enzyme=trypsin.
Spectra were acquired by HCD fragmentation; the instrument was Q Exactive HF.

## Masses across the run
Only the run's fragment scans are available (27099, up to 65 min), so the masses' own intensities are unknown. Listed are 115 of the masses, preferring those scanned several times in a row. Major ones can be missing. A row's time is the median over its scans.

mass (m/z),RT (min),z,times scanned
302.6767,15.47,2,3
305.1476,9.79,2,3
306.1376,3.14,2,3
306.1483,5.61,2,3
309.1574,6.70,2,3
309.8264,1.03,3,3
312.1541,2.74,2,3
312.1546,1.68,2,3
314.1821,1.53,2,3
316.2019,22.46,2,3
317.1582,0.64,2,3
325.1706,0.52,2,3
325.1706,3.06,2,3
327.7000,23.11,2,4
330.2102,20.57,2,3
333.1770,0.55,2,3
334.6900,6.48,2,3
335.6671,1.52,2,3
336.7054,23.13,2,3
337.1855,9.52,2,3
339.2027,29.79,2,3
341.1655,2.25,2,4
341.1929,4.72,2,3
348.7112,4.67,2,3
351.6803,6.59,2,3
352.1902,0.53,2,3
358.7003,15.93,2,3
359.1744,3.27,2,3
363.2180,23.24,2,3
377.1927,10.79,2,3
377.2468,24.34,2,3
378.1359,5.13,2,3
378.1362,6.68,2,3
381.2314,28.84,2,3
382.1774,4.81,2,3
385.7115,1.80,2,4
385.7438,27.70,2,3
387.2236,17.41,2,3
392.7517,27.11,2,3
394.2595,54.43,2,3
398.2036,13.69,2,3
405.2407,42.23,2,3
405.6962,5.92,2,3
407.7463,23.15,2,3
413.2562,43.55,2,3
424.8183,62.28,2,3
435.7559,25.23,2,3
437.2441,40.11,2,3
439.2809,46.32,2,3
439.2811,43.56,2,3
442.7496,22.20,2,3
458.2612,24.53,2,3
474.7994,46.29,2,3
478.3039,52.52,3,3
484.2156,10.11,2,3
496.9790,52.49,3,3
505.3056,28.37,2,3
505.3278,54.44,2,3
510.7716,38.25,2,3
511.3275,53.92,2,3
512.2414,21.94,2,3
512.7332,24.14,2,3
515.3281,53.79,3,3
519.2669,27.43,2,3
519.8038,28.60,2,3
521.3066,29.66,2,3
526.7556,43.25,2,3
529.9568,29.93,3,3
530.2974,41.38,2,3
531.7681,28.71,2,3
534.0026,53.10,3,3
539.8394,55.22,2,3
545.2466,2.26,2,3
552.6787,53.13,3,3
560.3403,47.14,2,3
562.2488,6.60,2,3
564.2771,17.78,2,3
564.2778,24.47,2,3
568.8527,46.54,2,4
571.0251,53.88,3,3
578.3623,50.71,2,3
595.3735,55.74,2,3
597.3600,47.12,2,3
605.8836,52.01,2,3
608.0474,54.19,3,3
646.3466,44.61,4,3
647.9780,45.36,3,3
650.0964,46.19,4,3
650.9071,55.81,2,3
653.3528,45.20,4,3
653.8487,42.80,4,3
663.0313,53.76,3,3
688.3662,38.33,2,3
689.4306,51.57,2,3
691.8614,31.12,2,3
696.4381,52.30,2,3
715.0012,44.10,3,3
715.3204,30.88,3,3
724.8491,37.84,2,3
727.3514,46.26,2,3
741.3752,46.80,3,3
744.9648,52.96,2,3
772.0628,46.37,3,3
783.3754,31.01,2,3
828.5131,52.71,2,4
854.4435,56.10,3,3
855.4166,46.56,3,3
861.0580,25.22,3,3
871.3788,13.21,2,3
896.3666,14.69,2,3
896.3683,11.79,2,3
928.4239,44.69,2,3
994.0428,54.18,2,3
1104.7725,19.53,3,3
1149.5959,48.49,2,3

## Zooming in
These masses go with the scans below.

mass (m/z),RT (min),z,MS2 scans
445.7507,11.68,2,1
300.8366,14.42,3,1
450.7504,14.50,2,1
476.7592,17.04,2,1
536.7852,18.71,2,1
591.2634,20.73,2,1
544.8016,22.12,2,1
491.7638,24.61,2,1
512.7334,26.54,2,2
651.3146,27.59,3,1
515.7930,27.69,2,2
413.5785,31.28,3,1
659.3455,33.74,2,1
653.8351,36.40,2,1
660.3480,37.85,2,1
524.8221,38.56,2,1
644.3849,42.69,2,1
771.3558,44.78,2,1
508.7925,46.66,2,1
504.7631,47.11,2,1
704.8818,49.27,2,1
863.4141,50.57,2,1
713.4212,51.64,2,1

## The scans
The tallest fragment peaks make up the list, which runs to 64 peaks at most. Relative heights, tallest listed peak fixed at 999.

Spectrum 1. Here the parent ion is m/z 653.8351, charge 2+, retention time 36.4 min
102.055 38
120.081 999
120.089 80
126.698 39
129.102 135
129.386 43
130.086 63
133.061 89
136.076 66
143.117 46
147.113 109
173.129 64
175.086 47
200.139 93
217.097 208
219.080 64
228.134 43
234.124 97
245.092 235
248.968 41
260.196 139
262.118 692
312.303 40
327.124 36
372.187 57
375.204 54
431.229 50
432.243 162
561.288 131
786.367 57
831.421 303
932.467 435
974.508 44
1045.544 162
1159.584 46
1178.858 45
Plausible peptides:
* FNLTGNVEGDIK, probability 99%
Fragment annotation:
102.055 38 imm E
120.081 999 imm F
120.089 80 ?
126.698 39 ?
129.102 135 y1-H2O
129.386 43 ?
130.086 63 y1-NH3
133.061 89 ?
136.076 66 ?
143.117 46 ?
147.113 109 y1
173.129 64 ?
175.086 47 ?
200.139 93 internal-NL-CO
217.097 208 ?
219.080 64 ?
228.134 43 internal-NL
234.124 97 a2
245.092 235 b2-NH3
248.968 41 ?
260.196 139 y2
262.118 692 b2
312.303 40 ?
327.124 36 ?
372.187 57 internal-TGNV
375.204 54 b3
431.229 50 ?
432.243 162 y4
561.288 131 y5
786.367 57 ?
831.421 303 y8
932.467 435 y9
974.508 44 ?
1045.544 162 y10
1159.584 46 y11
1178.858 45 ?

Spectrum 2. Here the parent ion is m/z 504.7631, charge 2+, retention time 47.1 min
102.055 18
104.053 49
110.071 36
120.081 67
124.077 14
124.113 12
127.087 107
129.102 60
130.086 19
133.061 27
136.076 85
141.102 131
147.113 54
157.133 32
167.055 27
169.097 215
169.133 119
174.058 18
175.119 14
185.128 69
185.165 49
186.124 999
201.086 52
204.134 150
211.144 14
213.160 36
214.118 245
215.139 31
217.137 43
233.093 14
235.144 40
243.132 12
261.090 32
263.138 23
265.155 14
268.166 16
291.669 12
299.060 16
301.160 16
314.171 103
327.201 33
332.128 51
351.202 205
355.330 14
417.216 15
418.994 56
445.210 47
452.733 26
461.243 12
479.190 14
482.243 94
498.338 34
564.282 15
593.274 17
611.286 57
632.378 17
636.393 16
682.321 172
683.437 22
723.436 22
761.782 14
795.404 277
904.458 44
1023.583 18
Plausible peptides:
* NVLAEMFGK, probability 99%
Fragment annotation:
102.055 18 imm E
104.053 49 imm M
110.071 36 ?
120.081 67 imm F
124.077 14 ?
124.113 12 ?
127.087 107 ?
129.102 60 y1-H2O
130.086 19 y1-NH3
133.061 27 ?
136.076 85 ?
141.102 131 ?
147.113 54 y1
157.133 32 internal-LA-CO
167.055 27 ?
169.097 215 ?
169.133 119 ?
174.058 18 ?
175.119 14 ?
185.128 69 internal-LA
185.165 49 internal-VL-CO
186.124 999 a2
201.086 52 internal-AE
204.134 150 y2
211.144 14 ?
213.160 36 internal-VL
214.118 245 b2
215.139 31 ?
217.137 43 ?
233.093 14 internal-EM-CO
235.144 40 ?
243.132 12 ?
261.090 32 internal-EM
263.138 23 ?
265.155 14 ?
268.166 16 ?
291.669 12 ?
299.060 16 ?
301.160 16 ?
314.171 103 internal-LAE
327.201 33 b3
332.128 51 internal-AEM
351.202 205 y3
355.330 14 ?
417.216 15 ?
418.994 56 ?
445.210 47 internal-LAEM
452.733 26 ?
461.243 12 ?
479.190 14 ?
482.243 94 y4
498.338 34 ?
564.282 15 ?
593.274 17 y5-H2O
611.286 57 y5
632.378 17 ?
636.393 16 ?
682.321 172 y6
683.437 22 ?
723.436 22 ?
761.782 14 ?
795.404 277 y7
904.458 44 ?
1023.583 18 ?

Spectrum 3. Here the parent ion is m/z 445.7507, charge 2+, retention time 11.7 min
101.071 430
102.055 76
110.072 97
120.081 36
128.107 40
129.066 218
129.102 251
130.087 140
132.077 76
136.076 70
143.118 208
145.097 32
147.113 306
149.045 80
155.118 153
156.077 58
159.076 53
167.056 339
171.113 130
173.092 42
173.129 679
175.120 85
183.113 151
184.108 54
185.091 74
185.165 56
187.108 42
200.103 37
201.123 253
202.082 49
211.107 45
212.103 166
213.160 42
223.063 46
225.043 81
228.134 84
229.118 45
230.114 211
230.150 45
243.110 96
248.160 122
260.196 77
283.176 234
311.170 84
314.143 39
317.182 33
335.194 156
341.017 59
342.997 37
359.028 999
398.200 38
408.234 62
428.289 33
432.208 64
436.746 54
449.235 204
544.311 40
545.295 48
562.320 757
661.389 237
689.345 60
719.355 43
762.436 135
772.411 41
Plausible peptides:
* GATVLNSTK, probability 99%
Fragment annotation:
101.071 430 a2
102.055 76 ?
110.072 97 ?
120.081 36 ?
128.107 40 ?
129.066 218 b2
129.102 251 y1-H2O
130.087 140 y1-NH3
132.077 76 ?
136.076 70 ?
143.118 208 ?
145.097 32 ?
147.113 306 y1
149.045 80 ?
155.118 153 ?
156.077 58 ?
159.076 53 ?
167.056 339 ?
171.113 130 ?
173.092 42 ?
173.129 679 ?
175.120 85 ?
183.113 151 ?
184.108 54 ?
185.091 74 ?
185.165 56 ?
187.108 42 ?
200.103 37 ?
201.123 253 ?
202.082 49 ?
211.107 45 ?
212.103 166 b3-H2O
213.160 42 ?
223.063 46 ?
225.043 81 ?
228.134 84 ?
229.118 45 ?
230.114 211 b3
230.150 45 y2-H2O
243.110 96 ?
248.160 122 y2
260.196 77 ?
283.176 234 ?
311.170 84 b4-H2O
314.143 39 ?
317.182 33 y3-H2O
335.194 156 y3
341.017 59 ?
342.997 37 ?
359.028 999 ?
398.200 38 ?
408.234 62 y8-H2O^2
428.289 33 ?
432.208 64 y4-NH3
436.746 54 parent-H2O^2
449.235 204 y4
544.311 40 y5-H2O
545.295 48 y5-NH3
562.320 757 y5
661.389 237 y6
689.345 60 ?
719.355 43 ?
762.436 135 y7
772.411 41 ?

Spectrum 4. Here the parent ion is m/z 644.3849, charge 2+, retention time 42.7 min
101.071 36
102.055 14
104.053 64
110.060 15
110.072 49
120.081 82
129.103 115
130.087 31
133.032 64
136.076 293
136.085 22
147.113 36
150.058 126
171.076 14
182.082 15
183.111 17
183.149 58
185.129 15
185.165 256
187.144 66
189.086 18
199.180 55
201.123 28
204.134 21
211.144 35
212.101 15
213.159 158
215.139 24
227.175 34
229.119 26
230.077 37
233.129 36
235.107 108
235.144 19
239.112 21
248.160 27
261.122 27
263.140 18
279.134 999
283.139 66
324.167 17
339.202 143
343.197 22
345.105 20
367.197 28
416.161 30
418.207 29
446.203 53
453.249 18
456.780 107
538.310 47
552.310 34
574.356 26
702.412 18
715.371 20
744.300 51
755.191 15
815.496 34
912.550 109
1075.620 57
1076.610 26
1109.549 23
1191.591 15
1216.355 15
Plausible peptides:
* IVYPLQNVITK, probability 99%
Fragment annotation:
101.071 36 imm Q
102.055 14 ?
104.053 64 ?
110.060 15 ?
110.072 49 ?
120.081 82 ?
129.103 115 y1-H2O
130.087 31 y1-NH3
133.032 64 ?
136.076 293 imm Y
136.085 22 ?
147.113 36 y1
150.058 126 ?
171.076 14 ?
182.082 15 ?
183.111 17 ?
183.149 58 ?
185.129 15 ?
185.165 256 a2
187.144 66 ?
189.086 18 ?
199.180 55 ?
201.123 28 ?
204.134 21 ?
211.144 35 ?
212.101 15 ?
213.159 158 b2
215.139 24 ?
227.175 34 ?
229.119 26 ?
230.077 37 ?
233.129 36 ?
235.107 108 ?
235.144 19 ?
239.112 21 ?
248.160 27 y2
261.122 27 ?
263.140 18 ?
279.134 999 ?
283.139 66 ?
324.167 17 ?
339.202 143 internal-PLQ
343.197 22 y6-NH3^2
345.105 20 ?
367.197 28 ?
416.161 30 ?
418.207 29 ?
446.203 53 ?
453.249 18 ?
456.780 107 y8^2
538.310 47 y9^2
552.310 34 internal-PLQNV
574.356 26 y5
702.412 18 y6
715.371 20 ?
744.300 51 ?
755.191 15 ?
815.496 34 y7
912.550 109 y8
1075.620 57 y9
1076.610 26 ?
1109.549 23 ?
1191.591 15 ?
1216.355 15 ?

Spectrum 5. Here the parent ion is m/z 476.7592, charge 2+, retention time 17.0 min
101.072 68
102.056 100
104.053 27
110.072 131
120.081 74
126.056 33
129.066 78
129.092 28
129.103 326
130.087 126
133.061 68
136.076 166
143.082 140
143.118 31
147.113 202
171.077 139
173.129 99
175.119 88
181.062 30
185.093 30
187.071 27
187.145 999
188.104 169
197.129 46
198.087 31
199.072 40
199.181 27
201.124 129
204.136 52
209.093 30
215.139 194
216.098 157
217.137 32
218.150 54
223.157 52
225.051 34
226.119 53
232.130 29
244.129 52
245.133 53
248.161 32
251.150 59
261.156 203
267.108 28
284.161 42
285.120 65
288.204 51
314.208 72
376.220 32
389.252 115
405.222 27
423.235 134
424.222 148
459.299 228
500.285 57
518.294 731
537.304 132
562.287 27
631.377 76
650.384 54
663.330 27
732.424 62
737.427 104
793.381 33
Plausible peptides:
* NTSIIYNK, probability 99%
Fragment annotation:
101.072 68 ?
102.056 100 ?
104.053 27 ?
110.072 131 ?
120.081 74 ?
126.056 33 ?
129.066 78 ?
129.092 28 ?
129.103 326 y1-H2O
130.087 126 y1-NH3
133.061 68 ?
136.076 166 imm Y
143.082 140 ?
143.118 31 ?
147.113 202 y1
171.077 139 ?
173.129 99 ?
175.119 88 ?
181.062 30 ?
185.093 30 ?
187.071 27 ?
187.145 999 ?
188.104 169 a2
197.129 46 ?
198.087 31 b2-H2O
199.072 40 b2-NH3
199.181 27 ?
201.124 129 ?
204.136 52 ?
209.093 30 ?
215.139 194 ?
216.098 157 b2
217.137 32 ?
218.150 54 ?
223.157 52 ?
225.051 34 ?
226.119 53 ?
232.130 29 ?
244.129 52 y2-NH3
245.133 53 ?
248.161 32 ?
251.150 59 ?
261.156 203 y2
267.108 28 ?
284.161 42 ?
285.120 65 b3-H2O
288.204 51 ?
314.208 72 internal-SII
376.220 32 ?
389.252 115 ?
405.222 27 ?
423.235 134 ?
424.222 148 y3
459.299 228 ?
500.285 57 ?
518.294 731 ?
537.304 132 y4
562.287 27 ?
631.377 76 ?
650.384 54 y5
663.330 27 ?
732.424 62 ?
737.427 104 y6
793.381 33 ?

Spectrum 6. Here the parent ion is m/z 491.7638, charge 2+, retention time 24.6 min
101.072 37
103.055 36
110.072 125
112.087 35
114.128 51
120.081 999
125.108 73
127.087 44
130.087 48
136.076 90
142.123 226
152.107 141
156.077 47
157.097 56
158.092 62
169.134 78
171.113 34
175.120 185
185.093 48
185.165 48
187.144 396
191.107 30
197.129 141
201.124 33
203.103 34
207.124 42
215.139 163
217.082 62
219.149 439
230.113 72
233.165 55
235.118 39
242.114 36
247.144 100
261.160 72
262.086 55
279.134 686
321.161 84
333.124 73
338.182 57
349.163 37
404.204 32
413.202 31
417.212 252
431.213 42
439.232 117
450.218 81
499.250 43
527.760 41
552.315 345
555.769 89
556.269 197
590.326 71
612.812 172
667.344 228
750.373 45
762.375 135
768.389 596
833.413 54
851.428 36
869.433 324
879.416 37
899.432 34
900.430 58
Plausible peptides:
* LTTDLTYR, probability 99%
Fragment annotation:
101.072 37 ?
103.055 36 ?
110.072 125 ?
112.087 35 imm R-NH3
114.128 51 ?
120.081 999 ?
125.108 73 ?
127.087 44 ?
130.087 48 ?
136.076 90 imm Y
142.123 226 ?
152.107 141 ?
156.077 47 ?
157.097 56 ?
158.092 62 y1-NH3
169.134 78 ?
171.113 34 ?
175.120 185 y1
185.093 48 ?
185.165 48 ?
187.144 396 a2
191.107 30 ?
197.129 141 b2-H2O
201.124 33 ?
203.103 34 ?
207.124 42 ?
215.139 163 b2
217.082 62 ?
219.149 439 ?
230.113 72 ?
233.165 55 ?
235.118 39 ?
242.114 36 ?
247.144 100 ?
261.160 72 ?
262.086 55 ?
279.134 686 ?
321.161 84 y2-NH3
333.124 73 ?
338.182 57 y2
349.163 37 ?
404.204 32 ?
413.202 31 b4-H2O
417.212 252 ?
431.213 42 b4
439.232 117 y3
450.218 81 ?
499.250 43 ?
527.760 41 ?
552.315 345 y4
555.769 89 ?
556.269 197 ?
590.326 71 ?
612.812 172 ?
667.344 228 y5
750.373 45 y6-H2O
762.375 135 ?
768.389 596 y6
833.413 54 ?
851.428 36 y7-H2O
869.433 324 y7
879.416 37 ?
899.432 34 ?
900.430 58 ?

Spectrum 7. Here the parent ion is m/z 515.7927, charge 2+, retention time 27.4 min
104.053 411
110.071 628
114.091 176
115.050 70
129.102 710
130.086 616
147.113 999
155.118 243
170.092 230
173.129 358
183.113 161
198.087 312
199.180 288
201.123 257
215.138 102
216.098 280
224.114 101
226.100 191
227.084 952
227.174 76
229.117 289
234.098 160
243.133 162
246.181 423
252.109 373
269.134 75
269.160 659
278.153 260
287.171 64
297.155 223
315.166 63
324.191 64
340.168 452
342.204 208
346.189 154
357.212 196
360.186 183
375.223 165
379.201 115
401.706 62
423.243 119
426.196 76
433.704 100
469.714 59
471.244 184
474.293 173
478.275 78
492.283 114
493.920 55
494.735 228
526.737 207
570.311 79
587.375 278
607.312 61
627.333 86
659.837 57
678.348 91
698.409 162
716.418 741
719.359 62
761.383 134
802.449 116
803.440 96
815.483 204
Plausible peptides:
* GGTVELVEVK, probability 99%
Fragment annotation:
104.053 411 ?
110.071 628 ?
114.091 176 ?
115.050 70 b2
129.102 710 y1-H2O
130.086 616 y1-NH3
147.113 999 y1
155.118 243 ?
170.092 230 ?
173.129 358 ?
183.113 161 ?
198.087 312 b3-H2O
199.180 288 ?
201.123 257 ?
215.138 102 ?
216.098 280 b3
224.114 101 ?
226.100 191 ?
227.084 952 ?
227.174 76 ?
229.117 289 ?
234.098 160 ?
243.133 162 ?
246.181 423 y2
252.109 373 ?
269.134 75 ?
269.160 659 ?
278.153 260 ?
287.171 64 a4
297.155 223 b4-H2O
315.166 63 b4
324.191 64 internal-VEL-H2O
340.168 452 ?
342.204 208 internal-VEL
346.189 154 ?
357.212 196 y3-H2O
360.186 183 ?
375.223 165 y3
379.201 115 ?
401.706 62 ?
423.243 119 ?
426.196 76 b5-H2O
433.704 100 ?
469.714 59 ?
471.244 184 internal-ELVE
474.293 173 y4
478.275 78 y9-H2O^2
492.283 114 ?
493.920 55 ?
494.735 228 ?
526.737 207 ?
570.311 79 ?
587.375 278 y5
607.312 61 ?
627.333 86 ?
659.837 57 ?
678.348 91 ?
698.409 162 y6-H2O
716.418 741 y6
719.359 62 ?
761.383 134 ?
802.449 116 ?
803.440 96 ?
815.483 204 y7

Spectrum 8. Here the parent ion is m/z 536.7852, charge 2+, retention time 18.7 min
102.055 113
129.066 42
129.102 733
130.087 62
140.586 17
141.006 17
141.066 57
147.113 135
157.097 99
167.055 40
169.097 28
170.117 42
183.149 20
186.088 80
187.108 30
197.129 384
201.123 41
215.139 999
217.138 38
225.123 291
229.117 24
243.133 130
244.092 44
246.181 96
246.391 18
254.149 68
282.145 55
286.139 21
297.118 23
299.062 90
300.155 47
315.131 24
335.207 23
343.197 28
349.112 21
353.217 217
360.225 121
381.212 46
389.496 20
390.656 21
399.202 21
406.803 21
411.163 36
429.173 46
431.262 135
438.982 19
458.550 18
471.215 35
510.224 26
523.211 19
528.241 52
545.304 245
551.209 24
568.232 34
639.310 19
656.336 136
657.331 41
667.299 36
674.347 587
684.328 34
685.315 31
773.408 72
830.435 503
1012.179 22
Plausible peptides:
* ELGVENANVK, probability 99%
Fragment annotation:
102.055 113 a1
129.066 42 ?
129.102 733 y1-H2O
130.087 62 y1-NH3
140.586 17 ?
141.006 17 ?
141.066 57 ?
147.113 135 y1
157.097 99 internal-GV
167.055 40 ?
169.097 28 ?
170.117 42 ?
183.149 20 ?
186.088 80 internal-NA
187.108 30 ?
197.129 384 ?
201.123 41 internal-VE-CO
215.139 999 a2
217.138 38 ?
225.123 291 b2-H2O
229.117 24 internal-VE
243.133 130 b2
244.092 44 internal-EN
246.181 96 y2
246.391 18 ?
254.149 68 ?
282.145 55 b3-H2O
286.139 21 internal-GVE
297.118 23 internal-ENA-H2O
299.062 90 ?
300.155 47 b3
315.131 24 internal-ENA
335.207 23 ?
343.197 28 y3-NH3
349.112 21 ?
353.217 217 ?
360.225 121 y3
381.212 46 b4-H2O
389.496 20 ?
390.656 21 ?
399.202 21 ?
406.803 21 ?
411.163 36 ?
429.173 46 internal-ENAN
431.262 135 y4
438.982 19 ?
458.550 18 ?
471.215 35 ?
510.224 26 ?
523.211 19 ?
528.241 52 ?
545.304 245 y5
551.209 24 ?
568.232 34 ?
639.310 19 ?
656.336 136 y6-H2O
657.331 41 ?
667.299 36 ?
674.347 587 y6
684.328 34 ?
685.315 31 ?
773.408 72 y7
830.435 503 y8
1012.179 22 ?

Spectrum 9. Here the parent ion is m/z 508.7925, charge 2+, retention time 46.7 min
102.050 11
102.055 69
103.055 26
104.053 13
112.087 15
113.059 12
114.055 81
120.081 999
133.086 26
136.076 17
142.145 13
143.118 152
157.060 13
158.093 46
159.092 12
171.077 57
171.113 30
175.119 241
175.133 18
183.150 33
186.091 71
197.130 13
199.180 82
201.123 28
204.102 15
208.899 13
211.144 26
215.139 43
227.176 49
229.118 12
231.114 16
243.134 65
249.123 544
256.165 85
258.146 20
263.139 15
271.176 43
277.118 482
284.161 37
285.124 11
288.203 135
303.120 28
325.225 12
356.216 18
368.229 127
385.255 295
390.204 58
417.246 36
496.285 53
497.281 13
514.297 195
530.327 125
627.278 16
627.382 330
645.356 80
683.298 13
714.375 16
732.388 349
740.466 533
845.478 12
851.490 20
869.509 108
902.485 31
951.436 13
Plausible peptides:
* FELLEPLR, probability 99%
Fragment annotation:
102.050 11 ?
102.055 69 imm E
103.055 26 ?
104.053 13 ?
112.087 15 imm R-NH3
113.059 12 ?
114.055 81 ?
120.081 999 imm F
133.086 26 ?
136.076 17 ?
142.145 13 ?
143.118 152 ?
157.060 13 ?
158.093 46 y1-NH3
159.092 12 ?
171.077 57 ?
171.113 30 ?
175.119 241 y1
175.133 18 ?
183.150 33 internal-PL-CO
186.091 71 ?
197.130 13 ?
199.180 82 internal-LL-CO
201.123 28 ?
204.102 15 ?
208.899 13 ?
211.144 26 internal-PL
215.139 43 internal-EL-CO
227.176 49 internal-LL
229.118 12 ?
231.114 16 ?
243.134 65 internal-EL
249.123 544 a2
256.165 85 ?
258.146 20 ?
263.139 15 ?
271.176 43 y2-NH3
277.118 482 b2
284.161 37 ?
285.124 11 ?
288.203 135 y2
303.120 28 ?
325.225 12 ?
356.216 18 internal-ELL
368.229 127 y3-NH3
385.255 295 y3
390.204 58 b3
417.246 36 ?
496.285 53 y4-H2O
497.281 13 ?
514.297 195 y4
530.327 125 ?
627.278 16 ?
627.382 330 y5
645.356 80 ?
683.298 13 ?
714.375 16 ?
732.388 349 ?
740.466 533 y6
845.478 12 ?
851.490 20 ?
869.509 108 y7
902.485 31 ?
951.436 13 ?

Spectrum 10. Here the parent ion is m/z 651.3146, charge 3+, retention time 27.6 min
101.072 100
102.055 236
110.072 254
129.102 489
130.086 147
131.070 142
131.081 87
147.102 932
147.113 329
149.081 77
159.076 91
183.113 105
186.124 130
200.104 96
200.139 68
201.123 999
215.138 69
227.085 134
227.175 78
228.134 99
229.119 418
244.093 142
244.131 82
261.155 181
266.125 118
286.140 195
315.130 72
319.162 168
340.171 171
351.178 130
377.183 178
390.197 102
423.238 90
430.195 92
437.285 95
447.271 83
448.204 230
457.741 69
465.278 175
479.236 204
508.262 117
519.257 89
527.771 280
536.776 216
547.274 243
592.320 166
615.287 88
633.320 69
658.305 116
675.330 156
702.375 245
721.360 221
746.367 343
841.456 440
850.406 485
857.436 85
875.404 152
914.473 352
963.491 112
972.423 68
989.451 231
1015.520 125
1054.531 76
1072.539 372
Plausible peptides:
* NVHQLEELNEAQVEGDK, probability 99%
Fragment annotation:
101.072 100 imm Q
102.055 236 imm E
110.072 254 imm H
129.102 489 y1-H2O
130.086 147 y1-NH3
131.070 142 ?
131.081 87 ?
147.102 932 ?
147.113 329 y1
149.081 77 ?
159.076 91 ?
183.113 105 ?
186.124 130 a2
200.104 96 ?
200.139 68 ?
201.123 999 ?
215.138 69 ?
227.085 134 ?
227.175 78 ?
228.134 99 ?
229.119 418 ?
244.093 142 ?
244.131 82 y2-H2O
261.155 181 ?
266.125 118 ?
286.140 195 internal-VEG
315.130 72 internal-NEA
319.162 168 y3
340.171 171 ?
351.178 130 b3
377.183 178 ?
390.197 102 ?
423.238 90 ?
430.195 92 y4-H2O
437.285 95 ?
447.271 83 ?
448.204 230 y4
457.741 69 ?
465.278 175 ?
479.236 204 b4
508.262 117 ?
519.257 89 ?
527.771 280 ?
536.776 216 ?
547.274 243 y5
592.320 166 b5
615.287 88 ?
633.320 69 ?
658.305 116 y6-NH3
675.330 156 y6
702.375 245 ?
721.360 221 b6
746.367 343 y7
841.456 440 ?
850.406 485 b7
857.436 85 ?
875.404 152 y8
914.473 352 ?
963.491 112 b8
972.423 68 y9-NH3
989.451 231 y9
1015.520 125 ?
1054.531 76 ?
1072.539 372 ?

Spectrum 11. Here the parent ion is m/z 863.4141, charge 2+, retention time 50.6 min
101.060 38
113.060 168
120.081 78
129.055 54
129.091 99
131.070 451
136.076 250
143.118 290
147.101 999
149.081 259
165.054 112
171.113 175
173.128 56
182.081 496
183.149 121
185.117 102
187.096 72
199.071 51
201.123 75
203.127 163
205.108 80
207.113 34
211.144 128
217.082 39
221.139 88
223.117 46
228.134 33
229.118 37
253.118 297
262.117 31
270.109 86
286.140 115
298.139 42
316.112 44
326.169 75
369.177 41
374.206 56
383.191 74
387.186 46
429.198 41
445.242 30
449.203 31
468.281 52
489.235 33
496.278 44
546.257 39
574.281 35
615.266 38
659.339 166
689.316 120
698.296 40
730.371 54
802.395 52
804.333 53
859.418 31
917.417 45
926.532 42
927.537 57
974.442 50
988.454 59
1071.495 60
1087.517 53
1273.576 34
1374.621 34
Plausible peptides:
* GIDPLYAEDIADTVAY, probability 99%
Fragment annotation:
101.060 38 ?
113.060 168 ?
120.081 78 ?
129.055 54 ?
129.091 99 ?
131.070 451 ?
136.076 250 imm Y
143.118 290 a2
147.101 999 ?
149.081 259 ?
165.054 112 ?
171.113 175 b2
173.128 56 ?
182.081 496 y1
183.149 121 ?
185.117 102 ?
187.096 72 ?
199.071 51 ?
201.123 75 ?
203.127 163 ?
205.108 80 ?
207.113 34 ?
211.144 128 ?
217.082 39 ?
221.139 88 ?
223.117 46 ?
228.134 33 ?
229.118 37 ?
253.118 297 y2
262.117 31 ?
270.109 86 ?
286.140 115 b3
298.139 42 ?
316.112 44 internal-AED
326.169 75 internal-IDP
369.177 41 ?
374.206 56 internal-PLY
383.191 74 b4
387.186 46 internal-ADTV
429.198 41 internal-AEDI
445.242 30 internal-PLYA
449.203 31 ?
468.281 52 a5
489.235 33 internal-DPLY
496.278 44 b5
546.257 39 ?
574.281 35 ?
615.266 38 ?
659.339 166 b6
689.316 120 internal-PLYAED
698.296 40 ?
730.371 54 b7
802.395 52 ?
804.333 53 ?
859.418 31 b8
917.417 45 ?
926.532 42 ?
927.537 57 ?
974.442 50 b9
988.454 59 ?
1071.495 60 ?
1087.517 53 b10
1273.576 34 b12
1374.621 34 b13

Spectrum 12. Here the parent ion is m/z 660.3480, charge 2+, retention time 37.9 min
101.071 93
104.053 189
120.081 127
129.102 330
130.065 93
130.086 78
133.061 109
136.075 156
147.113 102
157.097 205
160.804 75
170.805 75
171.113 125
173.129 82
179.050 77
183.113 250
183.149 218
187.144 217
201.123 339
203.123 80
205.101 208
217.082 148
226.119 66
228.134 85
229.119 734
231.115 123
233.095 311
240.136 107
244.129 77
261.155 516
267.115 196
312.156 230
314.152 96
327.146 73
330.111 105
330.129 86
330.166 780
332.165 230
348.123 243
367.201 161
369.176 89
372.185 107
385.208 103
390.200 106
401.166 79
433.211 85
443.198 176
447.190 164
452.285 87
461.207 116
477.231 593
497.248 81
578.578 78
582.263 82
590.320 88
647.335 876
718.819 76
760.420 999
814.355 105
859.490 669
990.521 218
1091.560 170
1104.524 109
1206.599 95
Plausible peptides:
* LDTMVLGISENK, probability 99%
Fragment annotation:
101.071 93 ?
104.053 189 imm M
120.081 127 ?
129.102 330 y1-H2O
130.065 93 ?
130.086 78 y1-NH3
133.061 109 ?
136.075 156 ?
147.113 102 y1
157.097 205 ?
160.804 75 ?
170.805 75 ?
171.113 125 internal-LG
173.129 82 ?
179.050 77 ?
183.113 250 ?
183.149 218 ?
187.144 217 ?
201.123 339 a2
203.123 80 internal-MV-CO
205.101 208 internal-TM-CO
217.082 148 internal-DT
226.119 66 ?
228.134 85 ?
229.119 734 b2
231.115 123 internal-MV
233.095 311 internal-TM
240.136 107 ?
244.129 77 y2-NH3
261.155 516 y2
267.115 196 ?
312.156 230 b3-H2O
314.152 96 internal-TMV-H2O
327.146 73 ?
330.111 105 internal-DTM-H2O
330.129 86 ?
330.166 780 b3
332.165 230 internal-TMV
348.123 243 internal-DTM
367.201 161 ?
369.176 89 ?
372.185 107 y3-H2O
385.208 103 ?
390.200 106 y3
401.166 79 ?
433.211 85 a4
443.198 176 b4-H2O
447.190 164 internal-DTMV
452.285 87 ?
461.207 116 b4
477.231 593 y4
497.248 81 ?
578.578 78 ?
582.263 82 ?
590.320 88 y5
647.335 876 y6
718.819 76 ?
760.420 999 y7
814.355 105 ?
859.490 669 y8
990.521 218 y9
1091.560 170 ?
1104.524 109 ?
1206.599 95 y11

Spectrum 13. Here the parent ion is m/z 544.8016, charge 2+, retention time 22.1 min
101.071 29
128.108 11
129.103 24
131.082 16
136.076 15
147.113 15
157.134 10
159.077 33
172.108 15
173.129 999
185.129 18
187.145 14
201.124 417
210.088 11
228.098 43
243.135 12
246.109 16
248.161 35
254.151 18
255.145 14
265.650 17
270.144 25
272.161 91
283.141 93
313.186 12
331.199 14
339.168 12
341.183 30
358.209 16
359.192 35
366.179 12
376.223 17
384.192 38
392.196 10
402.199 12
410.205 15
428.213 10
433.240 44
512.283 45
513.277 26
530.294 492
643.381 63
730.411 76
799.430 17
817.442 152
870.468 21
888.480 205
Plausible peptides: no peptide assigned

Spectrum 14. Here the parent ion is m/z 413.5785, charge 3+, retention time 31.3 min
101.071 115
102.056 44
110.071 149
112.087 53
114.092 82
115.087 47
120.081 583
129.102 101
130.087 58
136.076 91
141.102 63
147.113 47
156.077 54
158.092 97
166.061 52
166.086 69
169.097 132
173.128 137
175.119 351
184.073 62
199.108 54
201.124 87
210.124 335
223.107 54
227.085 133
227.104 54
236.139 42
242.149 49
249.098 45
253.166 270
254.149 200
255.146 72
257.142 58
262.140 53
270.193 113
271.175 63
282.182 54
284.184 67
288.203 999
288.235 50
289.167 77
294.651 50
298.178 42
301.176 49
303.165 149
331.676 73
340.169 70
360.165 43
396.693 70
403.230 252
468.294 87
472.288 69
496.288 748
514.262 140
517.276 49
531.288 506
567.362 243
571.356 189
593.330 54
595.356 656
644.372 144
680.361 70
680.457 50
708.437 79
Plausible peptides:
* LRPEVLQDLR, probability 99%
Fragment annotation:
101.071 115 imm Q
102.056 44 imm E
110.071 149 ?
112.087 53 imm R-NH3
114.092 82 ?
115.087 47 ?
120.081 583 ?
129.102 101 ?
130.087 58 ?
136.076 91 ?
141.102 63 ?
147.113 47 ?
156.077 54 ?
158.092 97 y1-NH3
166.061 52 ?
166.086 69 ?
169.097 132 ?
173.128 137 ?
175.119 351 y1
184.073 62 ?
199.108 54 internal-PE-CO
201.124 87 ?
210.124 335 ?
223.107 54 ?
227.085 133 ?
227.104 54 internal-PE
236.139 42 ?
242.149 49 internal-LQ
249.098 45 ?
253.166 270 b2-NH3
254.149 200 ?
255.146 72 ?
257.142 58 y4-H2O^2
262.140 53 ?
270.193 113 b2
271.175 63 y2-NH3
282.182 54 ?
284.184 67 ?
288.203 999 y2
288.235 50 ?
289.167 77 ?
294.651 50 ?
298.178 42 b5^2
301.176 49 ?
303.165 149 ?
331.676 73 ?
340.169 70 ?
360.165 43 ?
396.693 70 ?
403.230 252 y3
468.294 87 a4
472.288 69 ?
496.288 748 b4
514.262 140 y4-NH3
517.276 49 ?
531.288 506 y4
567.362 243 a5
571.356 189 ?
593.330 54 ?
595.356 656 b5
644.372 144 y5
680.361 70 ?
680.457 50 ?
708.437 79 b6

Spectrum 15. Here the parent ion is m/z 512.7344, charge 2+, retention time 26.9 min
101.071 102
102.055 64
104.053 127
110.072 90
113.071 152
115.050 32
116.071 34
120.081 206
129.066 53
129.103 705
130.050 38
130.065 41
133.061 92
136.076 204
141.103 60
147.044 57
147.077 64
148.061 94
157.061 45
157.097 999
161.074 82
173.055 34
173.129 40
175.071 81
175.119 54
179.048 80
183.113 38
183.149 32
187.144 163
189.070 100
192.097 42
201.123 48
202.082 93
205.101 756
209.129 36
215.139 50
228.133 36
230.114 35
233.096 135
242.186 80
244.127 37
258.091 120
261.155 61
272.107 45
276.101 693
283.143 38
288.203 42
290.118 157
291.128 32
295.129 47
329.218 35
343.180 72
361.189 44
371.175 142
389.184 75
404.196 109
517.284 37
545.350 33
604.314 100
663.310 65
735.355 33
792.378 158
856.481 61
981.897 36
Plausible peptides:
* TMGMSLKPC(+57.02), probability 99%
Fragment annotation:
101.071 102 ?
102.055 64 ?
104.053 127 imm M
110.072 90 ?
113.071 152 ?
115.050 32 ?
116.071 34 ?
120.081 206 ?
129.066 53 ?
129.103 705 ?
130.050 38 ?
130.065 41 ?
133.061 92 ?
136.076 204 ?
141.103 60 ?
147.044 57 ?
147.077 64 ?
148.061 94 ?
157.061 45 ?
157.097 999 ?
161.074 82 ?
173.055 34 ?
173.129 40 ?
175.071 81 ?
175.119 54 ?
179.048 80 y1
183.113 38 ?
183.149 32 ?
187.144 163 ?
189.070 100 ?
192.097 42 ?
201.123 48 ?
202.082 93 ?
205.101 756 a2
209.129 36 ?
215.139 50 ?
228.133 36 ?
230.114 35 ?
233.096 135 b2
242.186 80 ?
244.127 37 ?
258.091 120 y2-H2O
261.155 61 ?
272.107 45 b3-H2O
276.101 693 y2
283.143 38 ?
288.203 42 ?
290.118 157 b3
291.128 32 ?
295.129 47 ?
329.218 35 internal-SLK
343.180 72 ?
361.189 44 ?
371.175 142 ?
389.184 75 internal-GMSL
404.196 109 y3
517.284 37 y4
545.350 33 ?
604.314 100 y5
663.310 65 ?
735.355 33 y6
792.378 158 y7
856.481 61 ?
981.897 36 ?

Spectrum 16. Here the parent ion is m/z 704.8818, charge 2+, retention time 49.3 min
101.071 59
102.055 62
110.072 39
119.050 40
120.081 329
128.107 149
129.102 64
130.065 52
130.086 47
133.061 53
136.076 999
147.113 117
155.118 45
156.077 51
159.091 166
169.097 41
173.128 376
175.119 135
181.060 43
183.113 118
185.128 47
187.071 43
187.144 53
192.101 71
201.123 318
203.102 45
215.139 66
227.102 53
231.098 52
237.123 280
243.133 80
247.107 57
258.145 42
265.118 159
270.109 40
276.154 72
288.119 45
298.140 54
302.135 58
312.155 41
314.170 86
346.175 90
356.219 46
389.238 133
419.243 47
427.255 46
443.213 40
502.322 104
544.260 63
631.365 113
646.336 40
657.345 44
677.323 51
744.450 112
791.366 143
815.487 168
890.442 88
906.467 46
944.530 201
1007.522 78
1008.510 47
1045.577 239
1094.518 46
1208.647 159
Plausible peptides:
* VTYTEAIEILEK, probability 99%
Fragment annotation:
101.071 59 ?
102.055 62 imm E
110.072 39 ?
119.050 40 ?
120.081 329 ?
128.107 149 ?
129.102 64 y1-H2O
130.065 52 ?
130.086 47 y1-NH3
133.061 53 ?
136.076 999 imm Y
147.113 117 y1
155.118 45 ?
156.077 51 ?
159.091 166 ?
169.097 41 ?
173.128 376 a2
175.119 135 ?
181.060 43 ?
183.113 118 b2-H2O
185.128 47 internal-AI
187.071 43 ?
187.144 53 ?
192.101 71 ?
201.123 318 b2
203.102 45 internal-TE-CO
215.139 66 internal-IE-CO
227.102 53 ?
231.098 52 internal-TE
237.123 280 internal-TY-CO
243.133 80 internal-IE
247.107 57 internal-TY-H2O
258.145 42 y2-H2O
265.118 159 internal-TY
270.109 40 ?
276.154 72 y2
288.119 45 ?
298.140 54 ?
302.135 58 internal-TEA
312.155 41 ?
314.170 86 internal-EAI
346.175 90 b3-H2O
356.219 46 internal-IEI
389.238 133 y3
419.243 47 ?
427.255 46 internal-AIEI
443.213 40 internal-EAIE
502.322 104 y4
544.260 63 ?
631.365 113 y5
646.336 40 y11-H2O^2
657.345 44 ?
677.323 51 ?
744.450 112 y6
791.366 143 ?
815.487 168 y7
890.442 88 ?
906.467 46 ?
944.530 201 y8
1007.522 78 ?
1008.510 47 ?
1045.577 239 y9
1094.518 46 ?
1208.647 159 y10

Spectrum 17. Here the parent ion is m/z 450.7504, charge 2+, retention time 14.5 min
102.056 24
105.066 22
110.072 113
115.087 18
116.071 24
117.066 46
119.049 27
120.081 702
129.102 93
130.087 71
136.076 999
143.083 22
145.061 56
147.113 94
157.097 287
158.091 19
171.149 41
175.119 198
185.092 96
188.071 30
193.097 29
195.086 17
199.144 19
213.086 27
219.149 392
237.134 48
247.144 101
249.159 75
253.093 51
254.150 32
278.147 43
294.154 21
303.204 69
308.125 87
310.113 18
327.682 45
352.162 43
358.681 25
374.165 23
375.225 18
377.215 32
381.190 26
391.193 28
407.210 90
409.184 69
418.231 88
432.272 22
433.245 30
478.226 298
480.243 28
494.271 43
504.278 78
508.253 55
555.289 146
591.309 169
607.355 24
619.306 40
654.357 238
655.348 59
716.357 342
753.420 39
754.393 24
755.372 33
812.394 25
Plausible peptides:
* FVVHDGVK, probability 99%
Fragment annotation:
102.056 24 ?
105.066 22 ?
110.072 113 imm H
115.087 18 ?
116.071 24 ?
117.066 46 ?
119.049 27 ?
120.081 702 imm F
129.102 93 y1-H2O
130.087 71 y1-NH3
136.076 999 ?
143.083 22 ?
145.061 56 ?
147.113 94 y1
157.097 287 ?
158.091 19 ?
171.149 41 ?
175.119 198 ?
185.092 96 ?
188.071 30 ?
193.097 29 ?
195.086 17 ?
199.144 19 ?
213.086 27 ?
219.149 392 a2
237.134 48 ?
247.144 101 b2
249.159 75 ?
253.093 51 ?
254.150 32 ?
278.147 43 y5^2
294.154 21 ?
303.204 69 y3
308.125 87 ?
310.113 18 internal-HDG
327.682 45 y6^2
352.162 43 internal-VHD
358.681 25 ?
374.165 23 ?
375.225 18 ?
377.215 32 y7^2
381.190 26 ?
391.193 28 ?
407.210 90 ?
409.184 69 internal-VHDG
418.231 88 y4
432.272 22 ?
433.245 30 ?
478.226 298 ?
480.243 28 ?
494.271 43 ?
504.278 78 ?
508.253 55 ?
555.289 146 y5
591.309 169 ?
607.355 24 ?
619.306 40 ?
654.357 238 y6
655.348 59 ?
716.357 342 ?
753.420 39 y7
754.393 24 b7
755.372 33 ?
812.394 25 ?

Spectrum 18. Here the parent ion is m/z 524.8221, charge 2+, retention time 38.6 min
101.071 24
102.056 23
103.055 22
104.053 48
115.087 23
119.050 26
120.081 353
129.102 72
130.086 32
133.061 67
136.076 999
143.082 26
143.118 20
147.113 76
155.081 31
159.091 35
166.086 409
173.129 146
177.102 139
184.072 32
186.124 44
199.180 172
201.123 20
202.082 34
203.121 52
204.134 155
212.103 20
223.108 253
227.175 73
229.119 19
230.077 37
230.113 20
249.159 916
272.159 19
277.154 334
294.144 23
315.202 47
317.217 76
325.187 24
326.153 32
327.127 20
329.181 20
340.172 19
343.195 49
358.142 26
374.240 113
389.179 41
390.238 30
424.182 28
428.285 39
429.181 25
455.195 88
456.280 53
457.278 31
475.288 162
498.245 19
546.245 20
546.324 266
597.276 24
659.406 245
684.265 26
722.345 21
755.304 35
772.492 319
Plausible peptides:
* YIIIATGLGK, probability 99%
Fragment annotation:
101.071 24 ?
102.056 23 ?
103.055 22 ?
104.053 48 ?
115.087 23 ?
119.050 26 ?
120.081 353 ?
129.102 72 y1-H2O
130.086 32 y1-NH3
133.061 67 ?
136.076 999 imm Y
143.082 26 ?
143.118 20 ?
147.113 76 y1
155.081 31 ?
159.091 35 ?
166.086 409 ?
173.129 146 ?
177.102 139 ?
184.072 32 ?
186.124 44 y2-H2O
199.180 172 internal-II-CO
201.123 20 ?
202.082 34 ?
203.121 52 ?
204.134 155 y2
212.103 20 internal-ATG-H2O
223.108 253 ?
227.175 73 internal-II
229.119 19 ?
230.077 37 ?
230.113 20 internal-ATG
249.159 916 a2
272.159 19 internal-TGL
277.154 334 b2
294.144 23 ?
315.202 47 ?
317.217 76 y3
325.187 24 ?
326.153 32 ?
327.127 20 ?
329.181 20 internal-TGLG
340.172 19 ?
343.195 49 internal-IATG
358.142 26 ?
374.240 113 y4
389.179 41 ?
390.238 30 b3
424.182 28 ?
428.285 39 ?
429.181 25 ?
455.195 88 ?
456.280 53 ?
457.278 31 y5-H2O
475.288 162 y5
498.245 19 ?
546.245 20 ?
546.324 266 y6
597.276 24 ?
659.406 245 y7
684.265 26 ?
722.345 21 ?
755.304 35 ?
772.492 319 y8

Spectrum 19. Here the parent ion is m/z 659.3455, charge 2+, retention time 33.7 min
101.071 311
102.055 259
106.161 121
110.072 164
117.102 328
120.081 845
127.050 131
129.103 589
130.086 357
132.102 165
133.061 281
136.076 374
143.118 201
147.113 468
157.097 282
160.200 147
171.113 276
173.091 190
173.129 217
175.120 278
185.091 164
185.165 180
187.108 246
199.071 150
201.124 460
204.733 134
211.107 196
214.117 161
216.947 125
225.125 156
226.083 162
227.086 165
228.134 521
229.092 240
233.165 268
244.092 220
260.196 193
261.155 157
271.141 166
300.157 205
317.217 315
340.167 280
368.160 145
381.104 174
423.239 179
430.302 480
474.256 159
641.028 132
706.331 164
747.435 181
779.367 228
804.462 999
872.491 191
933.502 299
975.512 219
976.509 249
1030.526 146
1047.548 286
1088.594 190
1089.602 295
Plausible peptides:
* VGNNEGSMVLGLK, probability 99%
Fragment annotation:
101.071 311 ?
102.055 259 imm E
106.161 121 ?
110.072 164 ?
117.102 328 ?
120.081 845 ?
127.050 131 ?
129.103 589 a2
130.086 357 y1-NH3
132.102 165 ?
133.061 281 ?
136.076 374 ?
143.118 201 ?
147.113 468 y1
157.097 282 b2
160.200 147 ?
171.113 276 ?
173.091 190 ?
173.129 217 ?
175.120 278 ?
185.091 164 ?
185.165 180 ?
187.108 246 ?
199.071 150 ?
201.124 460 ?
204.733 134 ?
211.107 196 ?
214.117 161 ?
216.947 125 ?
225.125 156 ?
226.083 162 ?
227.086 165 ?
228.134 521 ?
229.092 240 ?
233.165 268 ?
244.092 220 ?
260.196 193 y2
261.155 157 ?
271.141 166 b3
300.157 205 ?
317.217 315 y3
340.167 280 ?
368.160 145 b4-NH3
381.104 174 ?
423.239 179 ?
430.302 480 y4
474.256 159 ?
641.028 132 ?
706.331 164 ?
747.435 181 y7
779.367 228 ?
804.462 999 y8
872.491 191 ?
933.502 299 y9
975.512 219 ?
976.509 249 ?
1030.526 146 y10-NH3
1047.548 286 y10
1088.594 190 ?
1089.602 295 ?

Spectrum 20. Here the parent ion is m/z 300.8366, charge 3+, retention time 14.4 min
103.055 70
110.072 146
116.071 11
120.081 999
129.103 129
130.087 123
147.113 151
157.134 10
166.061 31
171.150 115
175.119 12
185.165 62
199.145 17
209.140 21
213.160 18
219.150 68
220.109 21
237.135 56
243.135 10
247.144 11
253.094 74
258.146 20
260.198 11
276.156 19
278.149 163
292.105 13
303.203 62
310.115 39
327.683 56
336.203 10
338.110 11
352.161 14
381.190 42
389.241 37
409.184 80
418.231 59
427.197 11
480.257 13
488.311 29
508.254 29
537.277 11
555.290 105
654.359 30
The same neutral mass as scan 17, at another charge and at about the same time. Shared peaks include that scan's b2, y1, y3, y4, y5, y5^2, y6 and y6^2.
Plausible peptides:
* FVVHDGVK, probability 99%
Fragment annotation:
103.055 70 ?
110.072 146 imm H
116.071 11 ?
120.081 999 imm F
129.103 129 y1-H2O
130.087 123 y1-NH3
147.113 151 y1
157.134 10 ?
166.061 31 ?
171.150 115 internal-VV-CO
175.119 12 ?
185.165 62 ?
199.145 17 internal-VV
209.140 21 internal-VH-CO
213.160 18 ?
219.150 68 a2
220.109 21 ?
237.135 56 internal-VH
243.135 10 ?
247.144 11 b2
253.094 74 internal-HD
258.146 20 ?
260.198 11 ?
276.156 19 ?
278.149 163 y5^2
292.105 13 ?
303.203 62 y3
310.115 39 internal-HDG
327.683 56 y6^2
336.203 10 internal-VVH
338.110 11 ?
352.161 14 internal-VHD
381.190 42 ?
389.241 37 ?
409.184 80 internal-VHDG
418.231 59 y4
427.197 11 ?
480.257 13 ?
488.311 29 ?
508.254 29 ?
537.277 11 y5-H2O
555.290 105 y5
654.359 30 y6

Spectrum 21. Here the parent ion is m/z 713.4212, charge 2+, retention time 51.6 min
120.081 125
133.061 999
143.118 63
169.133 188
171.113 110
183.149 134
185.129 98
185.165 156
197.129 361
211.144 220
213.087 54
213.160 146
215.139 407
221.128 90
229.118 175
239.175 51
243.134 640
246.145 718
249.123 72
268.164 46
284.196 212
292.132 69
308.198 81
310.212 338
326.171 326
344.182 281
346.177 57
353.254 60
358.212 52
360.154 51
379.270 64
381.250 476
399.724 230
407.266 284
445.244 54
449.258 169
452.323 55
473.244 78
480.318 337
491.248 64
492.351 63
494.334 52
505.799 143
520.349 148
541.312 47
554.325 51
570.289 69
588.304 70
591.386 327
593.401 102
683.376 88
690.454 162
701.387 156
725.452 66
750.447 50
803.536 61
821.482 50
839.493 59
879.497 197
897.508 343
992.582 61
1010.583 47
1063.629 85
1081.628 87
Plausible peptides:
* IETFPLPVIAVIN, probability 99%
Fragment annotation:
120.081 125 imm F
133.061 999 y1
143.118 63 internal-AV-CO
169.133 188 internal-PV-CO
171.113 110 internal-AV
183.149 134 internal-PL-CO
185.129 98 internal-IA
185.165 156 internal-VI-CO
197.129 361 internal-PV
211.144 220 internal-PL
213.087 54 ?
213.160 146 internal-VI
215.139 407 a2
221.128 90 internal-TF-CO
229.118 175 y2-NH3
239.175 51 ?
243.134 640 b2
246.145 718 y2
249.123 72 internal-TF
268.164 46 ?
284.196 212 internal-VIA
292.132 69 ?
308.198 81 internal-PLP
310.212 338 internal-LPV
326.171 326 b3-H2O
344.182 281 b3
346.177 57 internal-TFP
353.254 60 ?
358.212 52 internal-FPL
360.154 51 ?
379.270 64 ?
381.250 476 internal-PVIA
399.724 230 ?
407.266 284 internal-PLPV
445.244 54 ?
449.258 169 ?
452.323 55 ?
473.244 78 b4-H2O
480.318 337 internal-PVIAV
491.248 64 b4
492.351 63 ?
494.334 52 ?
505.799 143 ?
520.349 148 internal-PLPVI
541.312 47 ?
554.325 51 ?
570.289 69 b5-H2O
588.304 70 b5
591.386 327 internal-PLPVIA
593.401 102 internal-PVIAVI
683.376 88 b6-H2O
690.454 162 ?
701.387 156 b6
725.452 66 y7
750.447 50 ?
803.536 61 ?
821.482 50 ?
839.493 59 ?
879.497 197 b8-H2O
897.508 343 b8
992.582 61 b9-H2O
1010.583 47 b9
1063.629 85 ?
1081.628 87 b10

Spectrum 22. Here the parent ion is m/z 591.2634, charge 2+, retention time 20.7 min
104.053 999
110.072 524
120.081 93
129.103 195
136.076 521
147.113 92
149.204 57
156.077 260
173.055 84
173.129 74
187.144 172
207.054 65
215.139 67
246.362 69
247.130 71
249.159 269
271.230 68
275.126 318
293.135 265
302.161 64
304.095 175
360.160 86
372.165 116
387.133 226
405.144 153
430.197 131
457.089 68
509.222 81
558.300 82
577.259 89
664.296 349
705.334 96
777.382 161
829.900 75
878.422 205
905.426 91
Plausible peptides:
* DGMTISFHHH, probability 99%
Fragment annotation:
104.053 999 imm M
110.072 524 imm H
120.081 93 imm F
129.103 195 ?
136.076 521 ?
147.113 92 ?
149.204 57 ?
156.077 260 y1
173.055 84 b2
173.129 74 ?
187.144 172 internal-TI-CO
207.054 65 ?
215.139 67 internal-TI
246.362 69 ?
247.130 71 ?
249.159 269 ?
271.230 68 ?
275.126 318 y2-H2O
293.135 265 y2
302.161 64 ?
304.095 175 b3
360.160 86 ?
372.165 116 internal-SFH
387.133 226 b4-H2O
405.144 153 b4
430.197 131 y3
457.089 68 ?
509.222 81 internal-SFHH
558.300 82 ?
577.259 89 y4
664.296 349 y5
705.334 96 ?
777.382 161 y6
829.900 75 ?
878.422 205 y7
905.426 91 ?

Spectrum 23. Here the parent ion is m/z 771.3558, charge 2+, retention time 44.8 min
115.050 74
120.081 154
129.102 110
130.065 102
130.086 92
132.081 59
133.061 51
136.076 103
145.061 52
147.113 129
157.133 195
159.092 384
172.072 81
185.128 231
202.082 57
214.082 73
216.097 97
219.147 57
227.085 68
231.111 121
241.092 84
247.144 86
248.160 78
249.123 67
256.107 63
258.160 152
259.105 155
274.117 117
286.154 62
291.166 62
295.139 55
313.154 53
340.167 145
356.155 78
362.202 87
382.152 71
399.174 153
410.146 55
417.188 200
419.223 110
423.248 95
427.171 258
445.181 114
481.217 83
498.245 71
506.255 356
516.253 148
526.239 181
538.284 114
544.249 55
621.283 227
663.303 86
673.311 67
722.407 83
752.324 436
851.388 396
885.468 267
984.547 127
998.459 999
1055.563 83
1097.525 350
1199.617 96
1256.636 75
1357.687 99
Plausible peptides:
* GGGSWVFVMDSGNTK, probability 99%
Fragment annotation:
115.050 74 b2
120.081 154 imm F
129.102 110 y1-H2O
130.065 102 ?
130.086 92 y1-NH3
132.081 59 ?
133.061 51 ?
136.076 103 ?
145.061 52 internal-GS
147.113 129 y1
157.133 195 ?
159.092 384 imm W
172.072 81 b3
185.128 231 ?
202.082 57 internal-GGS
214.082 73 ?
216.097 97 internal-NT
219.147 57 internal-VF-CO
227.085 68 ?
231.111 121 a4
241.092 84 b4-H2O
247.144 86 internal-VF
248.160 78 y2
249.123 67 ?
256.107 63 internal-SW-H2O
258.160 152 internal-WV-CO
259.105 155 b4
274.117 117 internal-SW
286.154 62 internal-WV
291.166 62 ?
295.139 55 ?
313.154 53 ?
340.167 145 ?
356.155 78 ?
362.202 87 y3
382.152 71 ?
399.174 153 ?
410.146 55 ?
417.188 200 y8-H2O^2
419.223 110 y4
423.248 95 ?
427.171 258 b5-H2O
445.181 114 b5
481.217 83 ?
498.245 71 ?
506.255 356 y5
516.253 148 a6
526.239 181 b6-H2O
538.284 114 ?
544.249 55 b6
621.283 227 y6
663.303 86 ?
673.311 67 b7-H2O
722.407 83 ?
752.324 436 y7
851.388 396 y8
885.468 267 ?
984.547 127 ?
998.459 999 y9
1055.563 83 ?
1097.525 350 y10
1199.617 96 ?
1256.636 75 ?
1357.687 99 ?

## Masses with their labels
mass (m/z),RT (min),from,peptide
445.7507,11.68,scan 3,GATVLNSTK
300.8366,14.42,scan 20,FVVHDGVK
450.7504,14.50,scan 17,FVVHDGVK
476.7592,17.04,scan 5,NTSIIYNK
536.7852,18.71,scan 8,ELGVENANVK
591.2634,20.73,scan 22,DGMTISFHHH
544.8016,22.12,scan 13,unknown
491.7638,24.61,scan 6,LTTDLTYR
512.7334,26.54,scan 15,TMGMSLKPC(+57.02)
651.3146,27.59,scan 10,NVHQLEELNEAQVEGDK
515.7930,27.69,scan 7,GGTVELVEVK
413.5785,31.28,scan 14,LRPEVLQDLR
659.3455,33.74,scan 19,VGNNEGSMVLGLK
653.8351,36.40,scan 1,FNLTGNVEGDIK
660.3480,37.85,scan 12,LDTMVLGISENK
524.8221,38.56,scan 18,YIIIATGLGK
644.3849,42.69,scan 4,IVYPLQNVITK
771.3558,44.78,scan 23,GGGSWVFVMDSGNTK
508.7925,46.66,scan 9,FELLEPLR
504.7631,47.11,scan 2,NVLAEMFGK
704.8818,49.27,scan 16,VTYTEAIEILEK
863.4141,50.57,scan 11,GIDPLYAEDIADTVAY
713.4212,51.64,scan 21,IETFPLPVIAVIN